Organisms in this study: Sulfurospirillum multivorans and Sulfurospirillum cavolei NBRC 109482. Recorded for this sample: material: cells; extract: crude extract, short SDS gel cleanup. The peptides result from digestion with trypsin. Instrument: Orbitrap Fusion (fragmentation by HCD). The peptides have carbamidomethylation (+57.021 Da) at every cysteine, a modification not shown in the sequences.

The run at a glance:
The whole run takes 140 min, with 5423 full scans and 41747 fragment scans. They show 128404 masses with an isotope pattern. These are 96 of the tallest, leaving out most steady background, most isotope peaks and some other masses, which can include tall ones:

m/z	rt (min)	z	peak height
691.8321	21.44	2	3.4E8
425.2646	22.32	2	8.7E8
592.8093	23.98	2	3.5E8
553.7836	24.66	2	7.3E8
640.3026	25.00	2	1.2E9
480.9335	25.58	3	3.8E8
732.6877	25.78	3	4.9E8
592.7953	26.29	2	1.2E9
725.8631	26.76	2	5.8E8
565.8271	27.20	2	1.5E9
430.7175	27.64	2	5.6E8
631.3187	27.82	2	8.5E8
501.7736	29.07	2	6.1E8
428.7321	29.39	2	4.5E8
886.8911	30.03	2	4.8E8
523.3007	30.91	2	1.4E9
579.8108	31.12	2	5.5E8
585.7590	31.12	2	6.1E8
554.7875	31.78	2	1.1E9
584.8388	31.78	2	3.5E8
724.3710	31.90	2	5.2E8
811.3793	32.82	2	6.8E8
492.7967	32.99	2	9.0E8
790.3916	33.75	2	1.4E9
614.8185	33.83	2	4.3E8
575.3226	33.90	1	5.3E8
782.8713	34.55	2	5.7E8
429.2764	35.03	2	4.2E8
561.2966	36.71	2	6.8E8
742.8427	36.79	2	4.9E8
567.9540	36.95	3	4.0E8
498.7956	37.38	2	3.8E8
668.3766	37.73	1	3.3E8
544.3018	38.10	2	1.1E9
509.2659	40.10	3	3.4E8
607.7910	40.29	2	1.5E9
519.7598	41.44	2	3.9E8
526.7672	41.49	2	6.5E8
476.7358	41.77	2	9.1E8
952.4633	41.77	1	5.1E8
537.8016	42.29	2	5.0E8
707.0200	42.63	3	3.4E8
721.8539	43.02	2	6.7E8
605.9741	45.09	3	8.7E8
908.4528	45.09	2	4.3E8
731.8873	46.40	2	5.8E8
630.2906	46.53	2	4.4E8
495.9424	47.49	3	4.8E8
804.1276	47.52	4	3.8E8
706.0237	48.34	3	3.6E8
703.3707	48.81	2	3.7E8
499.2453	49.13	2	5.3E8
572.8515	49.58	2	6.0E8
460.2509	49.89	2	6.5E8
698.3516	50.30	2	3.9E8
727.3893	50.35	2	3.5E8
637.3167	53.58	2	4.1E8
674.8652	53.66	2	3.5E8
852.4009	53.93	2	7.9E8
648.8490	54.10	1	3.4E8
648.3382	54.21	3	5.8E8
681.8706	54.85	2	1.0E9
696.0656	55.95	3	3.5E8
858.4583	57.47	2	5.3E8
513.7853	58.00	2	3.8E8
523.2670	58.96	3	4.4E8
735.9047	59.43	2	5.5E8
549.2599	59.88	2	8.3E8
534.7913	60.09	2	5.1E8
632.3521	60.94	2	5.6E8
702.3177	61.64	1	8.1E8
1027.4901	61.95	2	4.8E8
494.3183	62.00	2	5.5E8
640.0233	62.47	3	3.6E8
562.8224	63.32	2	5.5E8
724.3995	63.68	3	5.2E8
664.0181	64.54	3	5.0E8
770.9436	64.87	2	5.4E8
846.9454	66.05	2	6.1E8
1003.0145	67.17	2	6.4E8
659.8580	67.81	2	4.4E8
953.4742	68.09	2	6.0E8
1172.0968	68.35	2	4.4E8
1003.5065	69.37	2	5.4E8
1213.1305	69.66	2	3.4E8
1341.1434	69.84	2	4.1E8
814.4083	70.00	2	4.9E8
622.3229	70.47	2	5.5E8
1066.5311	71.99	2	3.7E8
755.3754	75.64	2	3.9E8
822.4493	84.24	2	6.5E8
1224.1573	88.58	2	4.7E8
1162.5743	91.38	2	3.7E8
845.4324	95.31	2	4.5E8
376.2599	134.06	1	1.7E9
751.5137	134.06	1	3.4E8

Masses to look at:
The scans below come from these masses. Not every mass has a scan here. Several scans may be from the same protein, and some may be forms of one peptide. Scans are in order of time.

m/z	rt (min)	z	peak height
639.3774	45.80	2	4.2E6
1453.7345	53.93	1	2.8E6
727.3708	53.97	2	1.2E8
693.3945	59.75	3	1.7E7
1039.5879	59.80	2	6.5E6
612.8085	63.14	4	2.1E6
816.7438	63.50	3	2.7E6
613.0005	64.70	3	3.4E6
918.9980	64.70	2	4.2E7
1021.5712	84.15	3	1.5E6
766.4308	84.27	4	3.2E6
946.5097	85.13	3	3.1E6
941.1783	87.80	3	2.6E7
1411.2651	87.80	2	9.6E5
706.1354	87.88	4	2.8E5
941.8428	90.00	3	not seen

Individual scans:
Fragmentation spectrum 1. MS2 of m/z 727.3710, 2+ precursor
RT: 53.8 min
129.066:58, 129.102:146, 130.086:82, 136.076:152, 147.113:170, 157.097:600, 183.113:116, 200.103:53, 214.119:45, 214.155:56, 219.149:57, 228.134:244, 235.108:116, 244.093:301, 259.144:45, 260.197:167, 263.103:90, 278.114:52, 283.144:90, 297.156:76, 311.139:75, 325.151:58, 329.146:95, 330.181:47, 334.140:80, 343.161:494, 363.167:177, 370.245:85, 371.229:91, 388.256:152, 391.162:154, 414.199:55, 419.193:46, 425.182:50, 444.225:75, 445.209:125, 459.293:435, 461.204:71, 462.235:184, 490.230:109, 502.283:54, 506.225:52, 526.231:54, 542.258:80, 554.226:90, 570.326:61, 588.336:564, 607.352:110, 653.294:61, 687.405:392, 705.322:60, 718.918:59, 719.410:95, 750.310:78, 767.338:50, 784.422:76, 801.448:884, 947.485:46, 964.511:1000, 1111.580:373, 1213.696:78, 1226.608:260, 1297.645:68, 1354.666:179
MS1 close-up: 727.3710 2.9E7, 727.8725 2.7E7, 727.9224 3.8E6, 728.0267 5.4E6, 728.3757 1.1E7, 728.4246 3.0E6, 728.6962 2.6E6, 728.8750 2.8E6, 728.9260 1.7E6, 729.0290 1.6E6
Labelled peaks:
147.113: y1
260.197: y2
388.256: y3
459.293: y4
588.336: y5
687.405: y6
801.448: y7
964.511: y8
1111.580: y9
1226.608: y10
1297.645: y11
1354.666: y12
157.097: b2
228.134: b3
343.161: b4
490.230: b5
653.294: b6
767.338: b7
130.086: y1-17
370.245: y3-18
371.229: y3-17
570.326: y5-18
784.422: y7-17
947.485: y8-17
325.151: b4-18
750.310: b7-17
129.102: a2
462.235: a5
129.066: internal-GA
200.103: internal-AQ
214.119: internal-NV
235.108: internal-DF-28
244.093: internal-GAD
263.103: internal-DF
278.114: internal-YN
283.144: internal-FY-28
311.139: internal-FY
329.146: internal-EAQ
334.140: internal-ADF
391.162: internal-GADF
414.199: internal-NVEA
425.182: internal-FYN
506.225: internal-YNVE
136.076: Y immonium
Top candidate: VGADFYNVEAQIK, probability 0.99

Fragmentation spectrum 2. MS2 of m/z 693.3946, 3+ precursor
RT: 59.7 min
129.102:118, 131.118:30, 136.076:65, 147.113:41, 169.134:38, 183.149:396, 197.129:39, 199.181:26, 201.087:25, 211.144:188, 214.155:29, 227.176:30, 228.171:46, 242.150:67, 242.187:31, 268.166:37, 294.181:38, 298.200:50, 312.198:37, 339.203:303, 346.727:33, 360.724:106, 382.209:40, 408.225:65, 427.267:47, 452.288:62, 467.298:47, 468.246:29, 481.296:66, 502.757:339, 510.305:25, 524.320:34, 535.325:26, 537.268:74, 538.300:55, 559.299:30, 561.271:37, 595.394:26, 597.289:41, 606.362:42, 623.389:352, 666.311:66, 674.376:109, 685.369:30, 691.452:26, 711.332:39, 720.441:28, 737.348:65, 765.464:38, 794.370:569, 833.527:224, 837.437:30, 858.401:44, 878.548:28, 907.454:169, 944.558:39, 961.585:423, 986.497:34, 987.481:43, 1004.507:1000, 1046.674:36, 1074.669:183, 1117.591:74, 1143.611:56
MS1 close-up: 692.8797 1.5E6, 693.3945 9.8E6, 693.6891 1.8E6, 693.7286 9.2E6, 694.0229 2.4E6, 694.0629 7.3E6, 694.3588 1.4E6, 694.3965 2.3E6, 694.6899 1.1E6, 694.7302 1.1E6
Labelled peaks:
147.113: y1
294.181: y2
408.225: y3
537.268: y4
666.311: y5
737.348: y6
794.370: y7
907.454: y8
1004.507: y9
502.757: y9^2
1117.591: y10
559.299: y10^2
242.187: b2
427.267: b4
524.320: b5
623.389: b6
312.198: b6^2
720.441: b7
360.724: b7^2
833.527: b8
961.585: b9
481.296: b9^2
1074.669: b10
129.102: y1-18
986.497: y9-18
987.481: y9-17
606.362: b6-17
944.558: b9-17
595.394: a6
1046.674: a10
169.134: internal-PV-28
183.149: internal-PI-28
197.129: internal-PV
201.087: internal-AE
211.144: internal-PI
214.155: internal-IQ-28
242.150: internal-IQ
268.166: internal-PIG
339.203: internal-PIQ
382.209: internal-ANPV
452.288: internal-PIQI
468.246: internal-PIGAE
535.325: internal-PVPIQ
597.289: internal-PIGAEE
Top candidate: LKANPVPIQIPIGAEENFK, probability 0.99

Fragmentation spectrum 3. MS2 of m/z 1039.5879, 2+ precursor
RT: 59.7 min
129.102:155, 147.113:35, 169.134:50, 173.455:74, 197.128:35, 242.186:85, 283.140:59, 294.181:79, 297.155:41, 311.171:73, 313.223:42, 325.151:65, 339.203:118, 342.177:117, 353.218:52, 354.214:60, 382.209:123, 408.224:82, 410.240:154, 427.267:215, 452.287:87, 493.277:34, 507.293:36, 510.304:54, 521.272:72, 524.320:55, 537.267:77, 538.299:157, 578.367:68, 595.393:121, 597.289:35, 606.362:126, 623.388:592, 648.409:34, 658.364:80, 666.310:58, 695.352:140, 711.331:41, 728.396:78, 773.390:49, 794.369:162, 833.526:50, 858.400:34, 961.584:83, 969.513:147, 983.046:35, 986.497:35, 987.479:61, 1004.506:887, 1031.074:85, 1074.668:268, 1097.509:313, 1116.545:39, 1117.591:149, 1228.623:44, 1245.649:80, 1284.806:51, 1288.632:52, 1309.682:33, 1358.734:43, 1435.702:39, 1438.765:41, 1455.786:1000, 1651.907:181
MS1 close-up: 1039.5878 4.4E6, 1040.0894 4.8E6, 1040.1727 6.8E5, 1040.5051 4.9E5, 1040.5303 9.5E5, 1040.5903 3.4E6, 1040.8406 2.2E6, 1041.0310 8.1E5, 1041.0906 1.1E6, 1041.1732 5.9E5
Same neutral mass as scan 2, in a different charge state and at about the same time. Recurring here: that scan's y1, y2, y3, y4, y5, y7, y9 and y10.
Labelled peaks:
147.113: y1
294.181: y2
408.224: y3
537.267: y4
666.310: y5
794.369: y7
1004.506: y9
1117.591: y10
1245.649: y11
1358.734: y12
1455.786: y13
728.396: y13^2
1651.907: y15
983.046: y18^2
242.186: b2
313.223: b3
427.267: b4
524.320: b5
623.388: b6
833.526: b8
961.584: b9
1074.668: b10
1284.806: b12
129.102: y1-18
986.497: y9-18
987.479: y9-17
1228.623: y11-17
1438.765: y13-17
410.240: b4-17
507.293: b5-17
606.362: b6-17
595.393: a6
1031.074: p-17^2
169.134: internal-PV-28
197.128: internal-PV
283.140: internal-ANP
311.171: internal-NPV
339.203: internal-PIQ
382.209: internal-ANPV
452.287: internal-PIQI
597.289: internal-PIGAEE
648.409: internal-PVPIQI
Top candidate: LKANPVPIQIPIGAEENFK, probability 0.99

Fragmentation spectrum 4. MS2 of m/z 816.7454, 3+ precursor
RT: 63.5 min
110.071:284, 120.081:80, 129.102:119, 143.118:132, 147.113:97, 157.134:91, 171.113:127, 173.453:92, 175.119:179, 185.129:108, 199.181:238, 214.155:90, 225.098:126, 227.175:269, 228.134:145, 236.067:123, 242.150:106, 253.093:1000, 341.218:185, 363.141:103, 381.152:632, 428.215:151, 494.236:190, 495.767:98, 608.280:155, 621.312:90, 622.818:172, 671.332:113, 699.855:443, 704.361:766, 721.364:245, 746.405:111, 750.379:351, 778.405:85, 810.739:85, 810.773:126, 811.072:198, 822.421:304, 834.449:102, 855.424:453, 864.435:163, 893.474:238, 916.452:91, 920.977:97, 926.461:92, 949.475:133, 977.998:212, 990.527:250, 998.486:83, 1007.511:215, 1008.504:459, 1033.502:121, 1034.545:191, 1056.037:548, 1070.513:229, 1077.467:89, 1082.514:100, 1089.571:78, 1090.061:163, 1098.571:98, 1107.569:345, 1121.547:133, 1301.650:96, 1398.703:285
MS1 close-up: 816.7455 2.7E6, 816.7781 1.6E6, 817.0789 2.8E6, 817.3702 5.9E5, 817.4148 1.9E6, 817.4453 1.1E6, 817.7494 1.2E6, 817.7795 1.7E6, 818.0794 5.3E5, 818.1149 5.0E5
Labelled peaks:
175.119: y1
746.405: y6
893.474: y7
1008.504: y8
1107.569: y9
622.818: y10^2
1301.650: y11
1398.703: y12
699.855: y12^2
750.379: y13^2
864.435: y15^2
920.977: y16^2
977.998: y17^2
1034.545: y18^2
1098.571: y19^2
778.405: y20^3
253.093: b2
381.152: b3
494.236: b4
608.280: b5
721.364: b6
834.449: b7
949.475: b8
671.332: b12^2
855.424: y15-18^2
1090.061: y19-17^2
363.141: b3-18
1033.502: b9-17
225.098: a2
810.739: p-18^3
811.072: p-17^3
199.181: internal-II-28
214.155: internal-QI-28
227.175: internal-II
228.134: internal-IN
242.150: internal-QI
341.218: internal-INI
110.071: H immonium
120.081: F immonium
Top candidate: DHQINIIDTPGHVDFTIEVER, probability 0.99

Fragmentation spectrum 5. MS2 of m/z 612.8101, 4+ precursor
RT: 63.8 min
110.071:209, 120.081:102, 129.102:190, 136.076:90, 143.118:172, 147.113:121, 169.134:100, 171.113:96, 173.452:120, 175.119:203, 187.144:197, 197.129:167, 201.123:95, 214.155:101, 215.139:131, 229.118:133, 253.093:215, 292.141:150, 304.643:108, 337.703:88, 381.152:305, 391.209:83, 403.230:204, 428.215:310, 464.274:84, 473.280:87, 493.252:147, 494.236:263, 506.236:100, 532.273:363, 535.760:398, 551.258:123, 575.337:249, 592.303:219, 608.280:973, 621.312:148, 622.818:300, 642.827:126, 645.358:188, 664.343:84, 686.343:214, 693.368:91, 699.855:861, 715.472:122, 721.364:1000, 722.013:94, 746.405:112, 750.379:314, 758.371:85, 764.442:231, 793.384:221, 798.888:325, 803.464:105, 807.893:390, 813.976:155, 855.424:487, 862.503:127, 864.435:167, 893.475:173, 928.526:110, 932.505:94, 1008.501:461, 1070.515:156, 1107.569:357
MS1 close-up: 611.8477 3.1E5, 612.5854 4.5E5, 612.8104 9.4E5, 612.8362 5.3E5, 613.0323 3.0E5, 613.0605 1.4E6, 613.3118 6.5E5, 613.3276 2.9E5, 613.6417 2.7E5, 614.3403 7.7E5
Same neutral mass as scan 4, in a different charge state and at about the same time. Recurring here: that scan's y6, y7, y8, y9, y10^2, y12^2, y13^2 and y15^2.
Labelled peaks:
175.119: y1
403.230: y3
532.273: y4
645.358: y5
746.405: y6
893.475: y7
1008.501: y8
1107.569: y9
622.818: y10^2
699.855: y12^2
750.379: y13^2
807.893: y14^2
864.435: y15^2
253.093: b2
381.152: b3
494.236: b4
608.280: b5
304.643: b5^2
721.364: b6
798.888: y14-18^2
855.424: y15-18^2
693.368: a6
187.144: internal-TI-28
197.129: internal-TI-18
201.123: internal-ID-28
215.139: internal-TI
229.118: internal-ID
292.141: internal-PGH
391.209: internal-PGHV
493.252: internal-HQIN
506.236: internal-PGHVD
110.071: H immonium
120.081: F immonium
Top candidate: DHQINIIDTPGHVDFTIEVER, probability 0.99

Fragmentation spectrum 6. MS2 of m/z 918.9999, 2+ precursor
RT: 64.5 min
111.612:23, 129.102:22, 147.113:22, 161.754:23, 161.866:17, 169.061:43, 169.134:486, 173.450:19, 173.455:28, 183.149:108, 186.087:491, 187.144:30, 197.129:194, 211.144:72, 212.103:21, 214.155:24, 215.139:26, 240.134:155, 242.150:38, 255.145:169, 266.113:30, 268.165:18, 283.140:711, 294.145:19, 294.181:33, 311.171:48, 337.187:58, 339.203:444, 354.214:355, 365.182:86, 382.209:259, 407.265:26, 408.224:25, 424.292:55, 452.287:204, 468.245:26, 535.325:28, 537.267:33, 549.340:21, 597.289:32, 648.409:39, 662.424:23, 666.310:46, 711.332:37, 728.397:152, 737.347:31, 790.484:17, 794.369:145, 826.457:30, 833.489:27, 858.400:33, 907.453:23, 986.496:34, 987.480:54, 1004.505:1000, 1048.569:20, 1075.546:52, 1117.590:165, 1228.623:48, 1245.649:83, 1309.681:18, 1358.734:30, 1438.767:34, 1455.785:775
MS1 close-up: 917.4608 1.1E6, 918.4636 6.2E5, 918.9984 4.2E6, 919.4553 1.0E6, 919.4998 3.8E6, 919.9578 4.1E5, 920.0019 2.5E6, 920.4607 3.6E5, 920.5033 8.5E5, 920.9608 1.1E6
Compared with scan 3, the neutral mass is about 241.18 Da lighter. The peaks in common include scan 3's y5, y7, y9, y10, y11, y12, y13 and y13^2. Moved by the same mass: scan 3's b4 to 186.087 (b2 here), b5 to 283.140 (b3 here), b6 to 382.209 (b4 here), b10 to 833.489 (b8 here).
Labelled peaks:
147.113: y1
294.181: y2
408.224: y3
537.267: y4
666.310: y5
737.347: y6
794.369: y7
907.453: y8
1004.505: y9
1117.590: y10
1245.649: y11
1358.734: y12
1455.785: y13
728.397: y13^2
826.457: y15^2
186.087: b2
283.140: b3
382.209: b4
833.489: b8
129.102: y1-18
986.496: y9-18
987.480: y9-17
1228.623: y11-17
1438.767: y13-17
169.061: b2-17
266.113: b3-17
365.182: b4-17
255.145: a3
354.214: a4
169.134: internal-PV-28
183.149: internal-PI-28
197.129: internal-PV
211.144: internal-PI
212.103: internal-NP
214.155: internal-IQ-28
242.150: internal-IQ
268.165: internal-PIG
311.171: internal-NPV
339.203: internal-PIQ
407.265: internal-PVPI
452.287: internal-PIQI
468.245: internal-PIGAE
535.325: internal-PVPIQ
549.340: internal-PIQIP
597.289: internal-PIGAEE
648.409: internal-PVPIQI
662.424: internal-PIQIPI
Top candidate: ANPVPIQIPIGAEENFK, probability 0.99

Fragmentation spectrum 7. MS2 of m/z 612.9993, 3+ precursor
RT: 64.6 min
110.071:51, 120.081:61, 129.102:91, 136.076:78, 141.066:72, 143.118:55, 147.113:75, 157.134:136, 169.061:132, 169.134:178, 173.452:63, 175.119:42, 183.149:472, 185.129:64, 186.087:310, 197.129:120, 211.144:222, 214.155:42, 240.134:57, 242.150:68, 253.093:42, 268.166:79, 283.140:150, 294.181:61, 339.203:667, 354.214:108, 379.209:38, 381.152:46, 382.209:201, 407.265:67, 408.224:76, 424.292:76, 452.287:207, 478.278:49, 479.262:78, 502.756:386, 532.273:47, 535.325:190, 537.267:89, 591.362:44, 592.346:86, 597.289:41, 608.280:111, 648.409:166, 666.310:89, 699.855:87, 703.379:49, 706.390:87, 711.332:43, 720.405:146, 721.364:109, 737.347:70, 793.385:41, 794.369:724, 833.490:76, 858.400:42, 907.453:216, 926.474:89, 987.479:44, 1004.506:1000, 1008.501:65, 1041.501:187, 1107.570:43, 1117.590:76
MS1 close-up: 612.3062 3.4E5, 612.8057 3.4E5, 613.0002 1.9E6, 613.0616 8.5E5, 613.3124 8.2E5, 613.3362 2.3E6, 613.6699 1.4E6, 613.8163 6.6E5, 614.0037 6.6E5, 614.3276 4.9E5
Same neutral mass as scan 6, at another charge and at about the same time. Recurring here: that scan's y3, y4, y5, y6, y7, y8, y9 and y10.
Labelled peaks:
147.113: y1
294.181: y2
408.224: y3
537.267: y4
666.310: y5
737.347: y6
794.369: y7
907.453: y8
1004.506: y9
502.756: y9^2
1117.590: y10
186.087: b2
283.140: b3
382.209: b4
479.262: b5
592.346: b6
720.405: b7
833.490: b8
129.102: y1-18
987.479: y9-17
169.061: b2-17
703.379: b7-17
354.214: a4
169.134: internal-PV-28
183.149: internal-PI-28
197.129: internal-PV
211.144: internal-PI
214.155: internal-IQ-28
242.150: internal-IQ
268.166: internal-PIG
339.203: internal-PIQ
407.265: internal-PVPI
452.287: internal-PIQI
535.325: internal-PVPIQ
597.289: internal-PIGAEE
648.409: internal-PVPIQI
120.081: F immonium
Top candidate: ANPVPIQIPIGAEENFK, probability 0.99

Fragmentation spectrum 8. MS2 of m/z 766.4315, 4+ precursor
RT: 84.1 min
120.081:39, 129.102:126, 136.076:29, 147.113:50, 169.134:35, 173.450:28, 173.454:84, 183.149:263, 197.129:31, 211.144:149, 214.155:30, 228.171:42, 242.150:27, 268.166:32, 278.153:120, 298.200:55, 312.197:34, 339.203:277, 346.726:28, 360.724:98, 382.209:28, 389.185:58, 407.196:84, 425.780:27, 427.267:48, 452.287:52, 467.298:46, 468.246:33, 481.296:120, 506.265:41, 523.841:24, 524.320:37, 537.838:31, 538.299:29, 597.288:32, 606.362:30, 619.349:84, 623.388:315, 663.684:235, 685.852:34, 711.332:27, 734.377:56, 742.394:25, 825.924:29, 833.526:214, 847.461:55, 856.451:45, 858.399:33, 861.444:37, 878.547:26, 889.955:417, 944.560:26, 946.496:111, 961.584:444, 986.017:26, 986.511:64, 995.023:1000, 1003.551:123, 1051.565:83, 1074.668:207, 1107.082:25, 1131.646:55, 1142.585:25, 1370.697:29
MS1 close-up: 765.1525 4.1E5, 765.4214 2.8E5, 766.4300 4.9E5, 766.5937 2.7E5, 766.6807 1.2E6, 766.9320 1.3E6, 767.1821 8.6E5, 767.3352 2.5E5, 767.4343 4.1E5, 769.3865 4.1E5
Compared with scan 2, the neutral mass is about 984.53 Da heavier. Shared peaks include that scan's b6, b6^2, b7^2, b8, b9, b9^2, b10 and y1. Shifted by that mass, divided by the ion's charge: scan 2's y9^2 to 995.023 (y18^2 here), y10^2 to 1051.565 (y19^2 here).
Labelled peaks:
147.113: y1
278.153: y2
407.196: y3
506.265: y4
619.349: y5
734.377: y6
847.461: y7
1003.551: y9
1131.646: y10
825.924: y14^2
861.444: y15^2
889.955: y16^2
946.496: y17^2
995.023: y18^2
663.684: y18^3
1051.565: y19^2
427.267: b4
524.320: b5
623.388: b6
312.197: b6^2
360.724: b7^2
833.526: b8
961.584: b9
481.296: b9^2
1074.668: b10
537.838: b10^2
129.102: y1-18
389.185: y3-18
986.017: y18-18^2
1107.082: y20-17^2
606.362: b6-17
944.560: b9-17
169.134: internal-PV-28
183.149: internal-PI-28
197.129: internal-PV
211.144: internal-PI
214.155: internal-IQ-28
242.150: internal-IQ
268.166: internal-PIG
339.203: internal-PIQ
382.209: internal-ANPV
452.287: internal-PIQI
468.246: internal-PIGAE
597.288: internal-PIGAEE
120.081: F immonium
Top candidate: LKANPVPIQIPIGAEENFKGVIDLVEMK, probability 0.99

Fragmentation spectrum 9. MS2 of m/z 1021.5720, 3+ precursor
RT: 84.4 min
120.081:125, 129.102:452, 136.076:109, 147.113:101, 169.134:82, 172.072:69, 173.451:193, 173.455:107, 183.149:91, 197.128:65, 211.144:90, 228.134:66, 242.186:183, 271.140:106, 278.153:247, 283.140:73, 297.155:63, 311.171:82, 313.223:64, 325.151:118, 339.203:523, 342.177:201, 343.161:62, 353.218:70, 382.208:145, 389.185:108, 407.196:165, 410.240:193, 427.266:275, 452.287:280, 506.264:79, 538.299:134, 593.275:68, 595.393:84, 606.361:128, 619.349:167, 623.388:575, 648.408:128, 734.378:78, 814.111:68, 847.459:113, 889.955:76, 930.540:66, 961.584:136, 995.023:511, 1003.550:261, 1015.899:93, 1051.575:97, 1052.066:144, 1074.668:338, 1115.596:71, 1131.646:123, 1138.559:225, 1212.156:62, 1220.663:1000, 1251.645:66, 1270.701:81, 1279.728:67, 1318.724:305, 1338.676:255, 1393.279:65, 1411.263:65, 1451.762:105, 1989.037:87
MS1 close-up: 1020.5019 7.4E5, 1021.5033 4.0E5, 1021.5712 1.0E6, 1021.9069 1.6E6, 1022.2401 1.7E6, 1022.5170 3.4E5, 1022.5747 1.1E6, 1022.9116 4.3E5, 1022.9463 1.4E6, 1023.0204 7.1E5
The same neutral mass as scan 8, in a different charge state and at about the same time. Recurring here: that scan's y4, y5, y6, y7, y9, y10, y16^2 and y18^2.
Labelled peaks:
147.113: y1
278.153: y2
407.196: y3
506.264: y4
619.349: y5
734.378: y6
847.459: y7
1003.550: y9
1131.646: y10
889.955: y16^2
1989.037: y18
995.023: y18^2
1115.596: y20^2
1220.663: y22^2
1318.724: y24^2
1411.263: y26^2
242.186: b2
313.223: b3
427.266: b4
623.388: b6
961.584: b9
1074.668: b10
1393.279: b26^2
129.102: y1-18
389.185: y3-18
1212.156: y22-17^2
410.240: b4-17
606.361: b6-17
1270.701: b24-17^2
595.393: a6
1015.899: p-17^3
169.134: internal-PV-28
183.149: internal-PI-28
197.128: internal-PV
211.144: internal-PI
283.140: internal-ANP
311.171: internal-NPV
339.203: internal-PIQ
382.208: internal-ANPV
452.287: internal-PIQI
648.408: internal-PVPIQI
120.081: F immonium
Top candidate: LKANPVPIQIPIGAEENFKGVIDLVEMK, probability 0.99

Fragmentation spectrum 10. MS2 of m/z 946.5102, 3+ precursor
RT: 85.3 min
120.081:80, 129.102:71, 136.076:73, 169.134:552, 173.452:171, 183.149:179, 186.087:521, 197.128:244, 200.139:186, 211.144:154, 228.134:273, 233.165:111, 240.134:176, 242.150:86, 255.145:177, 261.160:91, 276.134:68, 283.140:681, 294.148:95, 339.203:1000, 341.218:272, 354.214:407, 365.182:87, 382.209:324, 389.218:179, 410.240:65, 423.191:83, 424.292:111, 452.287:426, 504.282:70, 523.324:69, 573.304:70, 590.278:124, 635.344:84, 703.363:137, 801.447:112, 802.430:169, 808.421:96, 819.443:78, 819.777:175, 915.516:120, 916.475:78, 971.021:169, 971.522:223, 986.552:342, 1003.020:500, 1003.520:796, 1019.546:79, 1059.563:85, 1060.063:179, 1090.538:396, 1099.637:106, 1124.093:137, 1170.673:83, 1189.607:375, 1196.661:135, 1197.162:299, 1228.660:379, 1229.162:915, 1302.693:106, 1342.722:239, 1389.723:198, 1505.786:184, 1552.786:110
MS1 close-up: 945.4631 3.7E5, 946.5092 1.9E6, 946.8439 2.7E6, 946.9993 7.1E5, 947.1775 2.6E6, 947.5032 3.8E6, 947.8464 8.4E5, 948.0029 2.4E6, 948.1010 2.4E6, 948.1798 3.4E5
Against scan 6, the neutral mass is about 1000.52 Da heavier. Shared peaks include that scan's b2, b3 and b4. Moved by the same mass, divided by the ion's charge: that scan's y13^2 to 1228.660 (y22^2 here).
Labelled peaks:
294.148: y2
423.191: y3
635.344: y5
1019.546: y9
1003.020: y18^2
1059.563: y19^2
1228.660: y22^2
186.087: b2
283.140: b3
382.209: b4
129.102: y1-18
971.021: y18-64^2
1196.661: y22-64^2
365.182: b4-17
255.145: a3
354.214: a4
242.150: internal-IGA
339.203: internal-PIQ
452.287: internal-PIQI
120.081: F immonium
971.522: y18-64^2 M+1
1003.520: y18^2 M+1
1060.063: y19^2 M+1
1197.162: y22-64^2 M+1
1229.162: y22^2 M+1
Top candidate: ANPVPIQIPIGAEENFKGVIDLVEM[Oxidation]K, probability 0.90
Probable co-eluting peptide: IFQYGDAIAIVLAENEK (2+, m/z 947.50): b2 261.160, b3 389.218, y5 590.278, y6 703.363, y7 802.430, y8 915.516, y9 986.552, y10 1099.637, y11 1170.673, y13 1342.722, y14 1505.786

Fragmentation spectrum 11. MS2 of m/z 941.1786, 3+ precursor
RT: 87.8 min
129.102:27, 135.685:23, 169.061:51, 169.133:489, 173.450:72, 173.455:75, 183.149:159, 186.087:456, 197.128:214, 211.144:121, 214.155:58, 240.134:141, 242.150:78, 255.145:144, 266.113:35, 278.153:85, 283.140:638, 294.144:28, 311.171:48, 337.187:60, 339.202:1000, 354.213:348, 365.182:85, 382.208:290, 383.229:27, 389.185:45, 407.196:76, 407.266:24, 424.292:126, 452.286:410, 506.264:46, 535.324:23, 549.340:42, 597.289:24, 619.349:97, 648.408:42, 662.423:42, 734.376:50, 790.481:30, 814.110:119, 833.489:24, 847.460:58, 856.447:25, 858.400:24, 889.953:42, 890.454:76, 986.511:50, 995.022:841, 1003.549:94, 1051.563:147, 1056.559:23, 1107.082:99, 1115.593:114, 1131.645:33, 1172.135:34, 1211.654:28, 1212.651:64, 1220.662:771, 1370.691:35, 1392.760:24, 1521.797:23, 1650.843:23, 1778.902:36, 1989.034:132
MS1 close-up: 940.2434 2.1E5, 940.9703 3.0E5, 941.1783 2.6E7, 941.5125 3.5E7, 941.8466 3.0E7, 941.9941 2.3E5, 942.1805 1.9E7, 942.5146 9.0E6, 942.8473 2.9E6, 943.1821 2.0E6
Relative to scan 10, this peptide measures about 15.99 Da lighter. Recurring here: that scan's b2, b3 and b4. Shifted by that mass, divided by the ion's charge: that scan's y2 to 278.153, y3 to 407.196, y5 to 619.349, y9 to 1003.549, y18^2 to 995.022.
Labelled peaks:
278.153: y2
407.196: y3
506.264: y4
619.349: y5
734.376: y6
847.460: y7
1003.549: y9
1131.645: y10
1392.760: y12
1521.797: y13
1650.843: y14
1778.902: y16
889.953: y16^2
1989.034: y18
995.022: y18^2
1051.563: y19^2
1115.593: y20^2
1172.135: y21^2
1220.662: y22^2
186.087: b2
283.140: b3
382.208: b4
833.489: b8
129.102: y1-18
389.185: y3-18
1107.082: y20-17^2
1211.654: y22-18^2
169.061: b2-17
266.113: b3-17
365.182: b4-17
255.145: a3
354.213: a4
169.133: internal-PV-28
183.149: internal-PI-28
197.128: internal-PV
211.144: internal-PI
214.155: internal-IQ-28
242.150: internal-IQ
311.171: internal-NPV
339.202: internal-PIQ
407.266: internal-PVPI
452.286: internal-PIQI
535.324: internal-PVPIQ
549.340: internal-PIQIP
597.289: internal-PIGAEE
648.408: internal-PVPIQI
662.423: internal-PIQIPI
890.454: y16^2 M+1
Top candidate: ANPVPIQIPIGAEENFKGVIDLVEMK, probability 0.99

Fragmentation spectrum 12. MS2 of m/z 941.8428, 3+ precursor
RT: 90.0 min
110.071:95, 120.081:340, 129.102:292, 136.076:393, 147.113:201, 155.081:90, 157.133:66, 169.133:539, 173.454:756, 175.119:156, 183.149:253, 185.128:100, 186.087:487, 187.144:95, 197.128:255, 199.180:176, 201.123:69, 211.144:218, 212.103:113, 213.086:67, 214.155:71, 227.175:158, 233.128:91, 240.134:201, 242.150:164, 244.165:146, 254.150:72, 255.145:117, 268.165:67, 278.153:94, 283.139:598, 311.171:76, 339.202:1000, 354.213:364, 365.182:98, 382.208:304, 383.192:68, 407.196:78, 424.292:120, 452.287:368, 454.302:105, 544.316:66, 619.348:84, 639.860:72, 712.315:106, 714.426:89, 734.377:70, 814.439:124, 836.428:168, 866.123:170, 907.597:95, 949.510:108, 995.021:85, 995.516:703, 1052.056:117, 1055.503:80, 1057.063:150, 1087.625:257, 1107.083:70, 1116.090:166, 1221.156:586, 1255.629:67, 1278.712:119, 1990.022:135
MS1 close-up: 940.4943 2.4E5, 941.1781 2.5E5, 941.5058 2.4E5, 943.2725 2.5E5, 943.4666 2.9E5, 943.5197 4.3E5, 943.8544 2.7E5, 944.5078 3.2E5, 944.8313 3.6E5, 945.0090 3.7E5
Labelled peaks:
147.113: y1
278.153: y2
407.196: y3
619.348: y5
734.377: y6
1278.712: y11
639.860: y11^2
1990.022: y18
995.516: y18^2
1052.056: y19^2
1116.090: y20^2
1221.156: y22^2
186.087: b2
283.139: b3
382.208: b4
129.102: y1-18
1107.083: y20-18^2
365.182: b4-17
255.145: a3
354.213: a4
242.150: internal-IGA
268.165: internal-PIG
311.171: internal-NPV
339.202: internal-PIQ
452.287: internal-PIQI
120.081: F immonium
Top candidate: ANPVPIQIPIGAEEN[Deamidated]FKGVIDLVEMK isolated at M+1, probability 0.90

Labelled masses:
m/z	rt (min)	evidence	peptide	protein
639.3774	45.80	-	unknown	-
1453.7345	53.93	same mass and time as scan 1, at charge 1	VGADFYNVEAQIK	fusA
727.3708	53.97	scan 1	VGADFYNVEAQIK	fusA
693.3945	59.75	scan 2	LKANPVPIQIPIGAEENFK	fusA
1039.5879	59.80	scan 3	LKANPVPIQIPIGAEENFK	fusA
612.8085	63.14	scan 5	DHQINIIDTPGHVDFTIEVER	fusA
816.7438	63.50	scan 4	DHQINIIDTPGHVDFTIEVER	fusA
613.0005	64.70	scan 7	ANPVPIQIPIGAEENFK	fusA
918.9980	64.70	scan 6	ANPVPIQIPIGAEENFK	fusA
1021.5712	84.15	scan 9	LKANPVPIQIPIGAEENFKGVIDLVEMK	fusA
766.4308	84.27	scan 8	LKANPVPIQIPIGAEENFKGVIDLVEMK	fusA
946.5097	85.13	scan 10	ANPVPIQIPIGAEENFKGVIDLVEM[Oxidation]K	fusA
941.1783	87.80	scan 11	ANPVPIQIPIGAEENFKGVIDLVEMK	fusA
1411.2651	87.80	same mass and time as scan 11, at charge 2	ANPVPIQIPIGAEENFKGVIDLVEMK	fusA
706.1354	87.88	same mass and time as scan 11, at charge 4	ANPVPIQIPIGAEENFKGVIDLVEMK	fusA
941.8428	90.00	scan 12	ANPVPIQIPIGAEEN[Deamidated]FKGVIDLVEMK isolated at M+1	fusA

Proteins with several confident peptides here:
- Scans 1, 2, 3, 4, 5, 6, 7, 8, 9, 10, 11 and 12: 6 peptides of Elongation factor G (fusA, A0AA86AJA1). These scans cover residues 74-94, 140-152 and 155-182 of its 692 residues.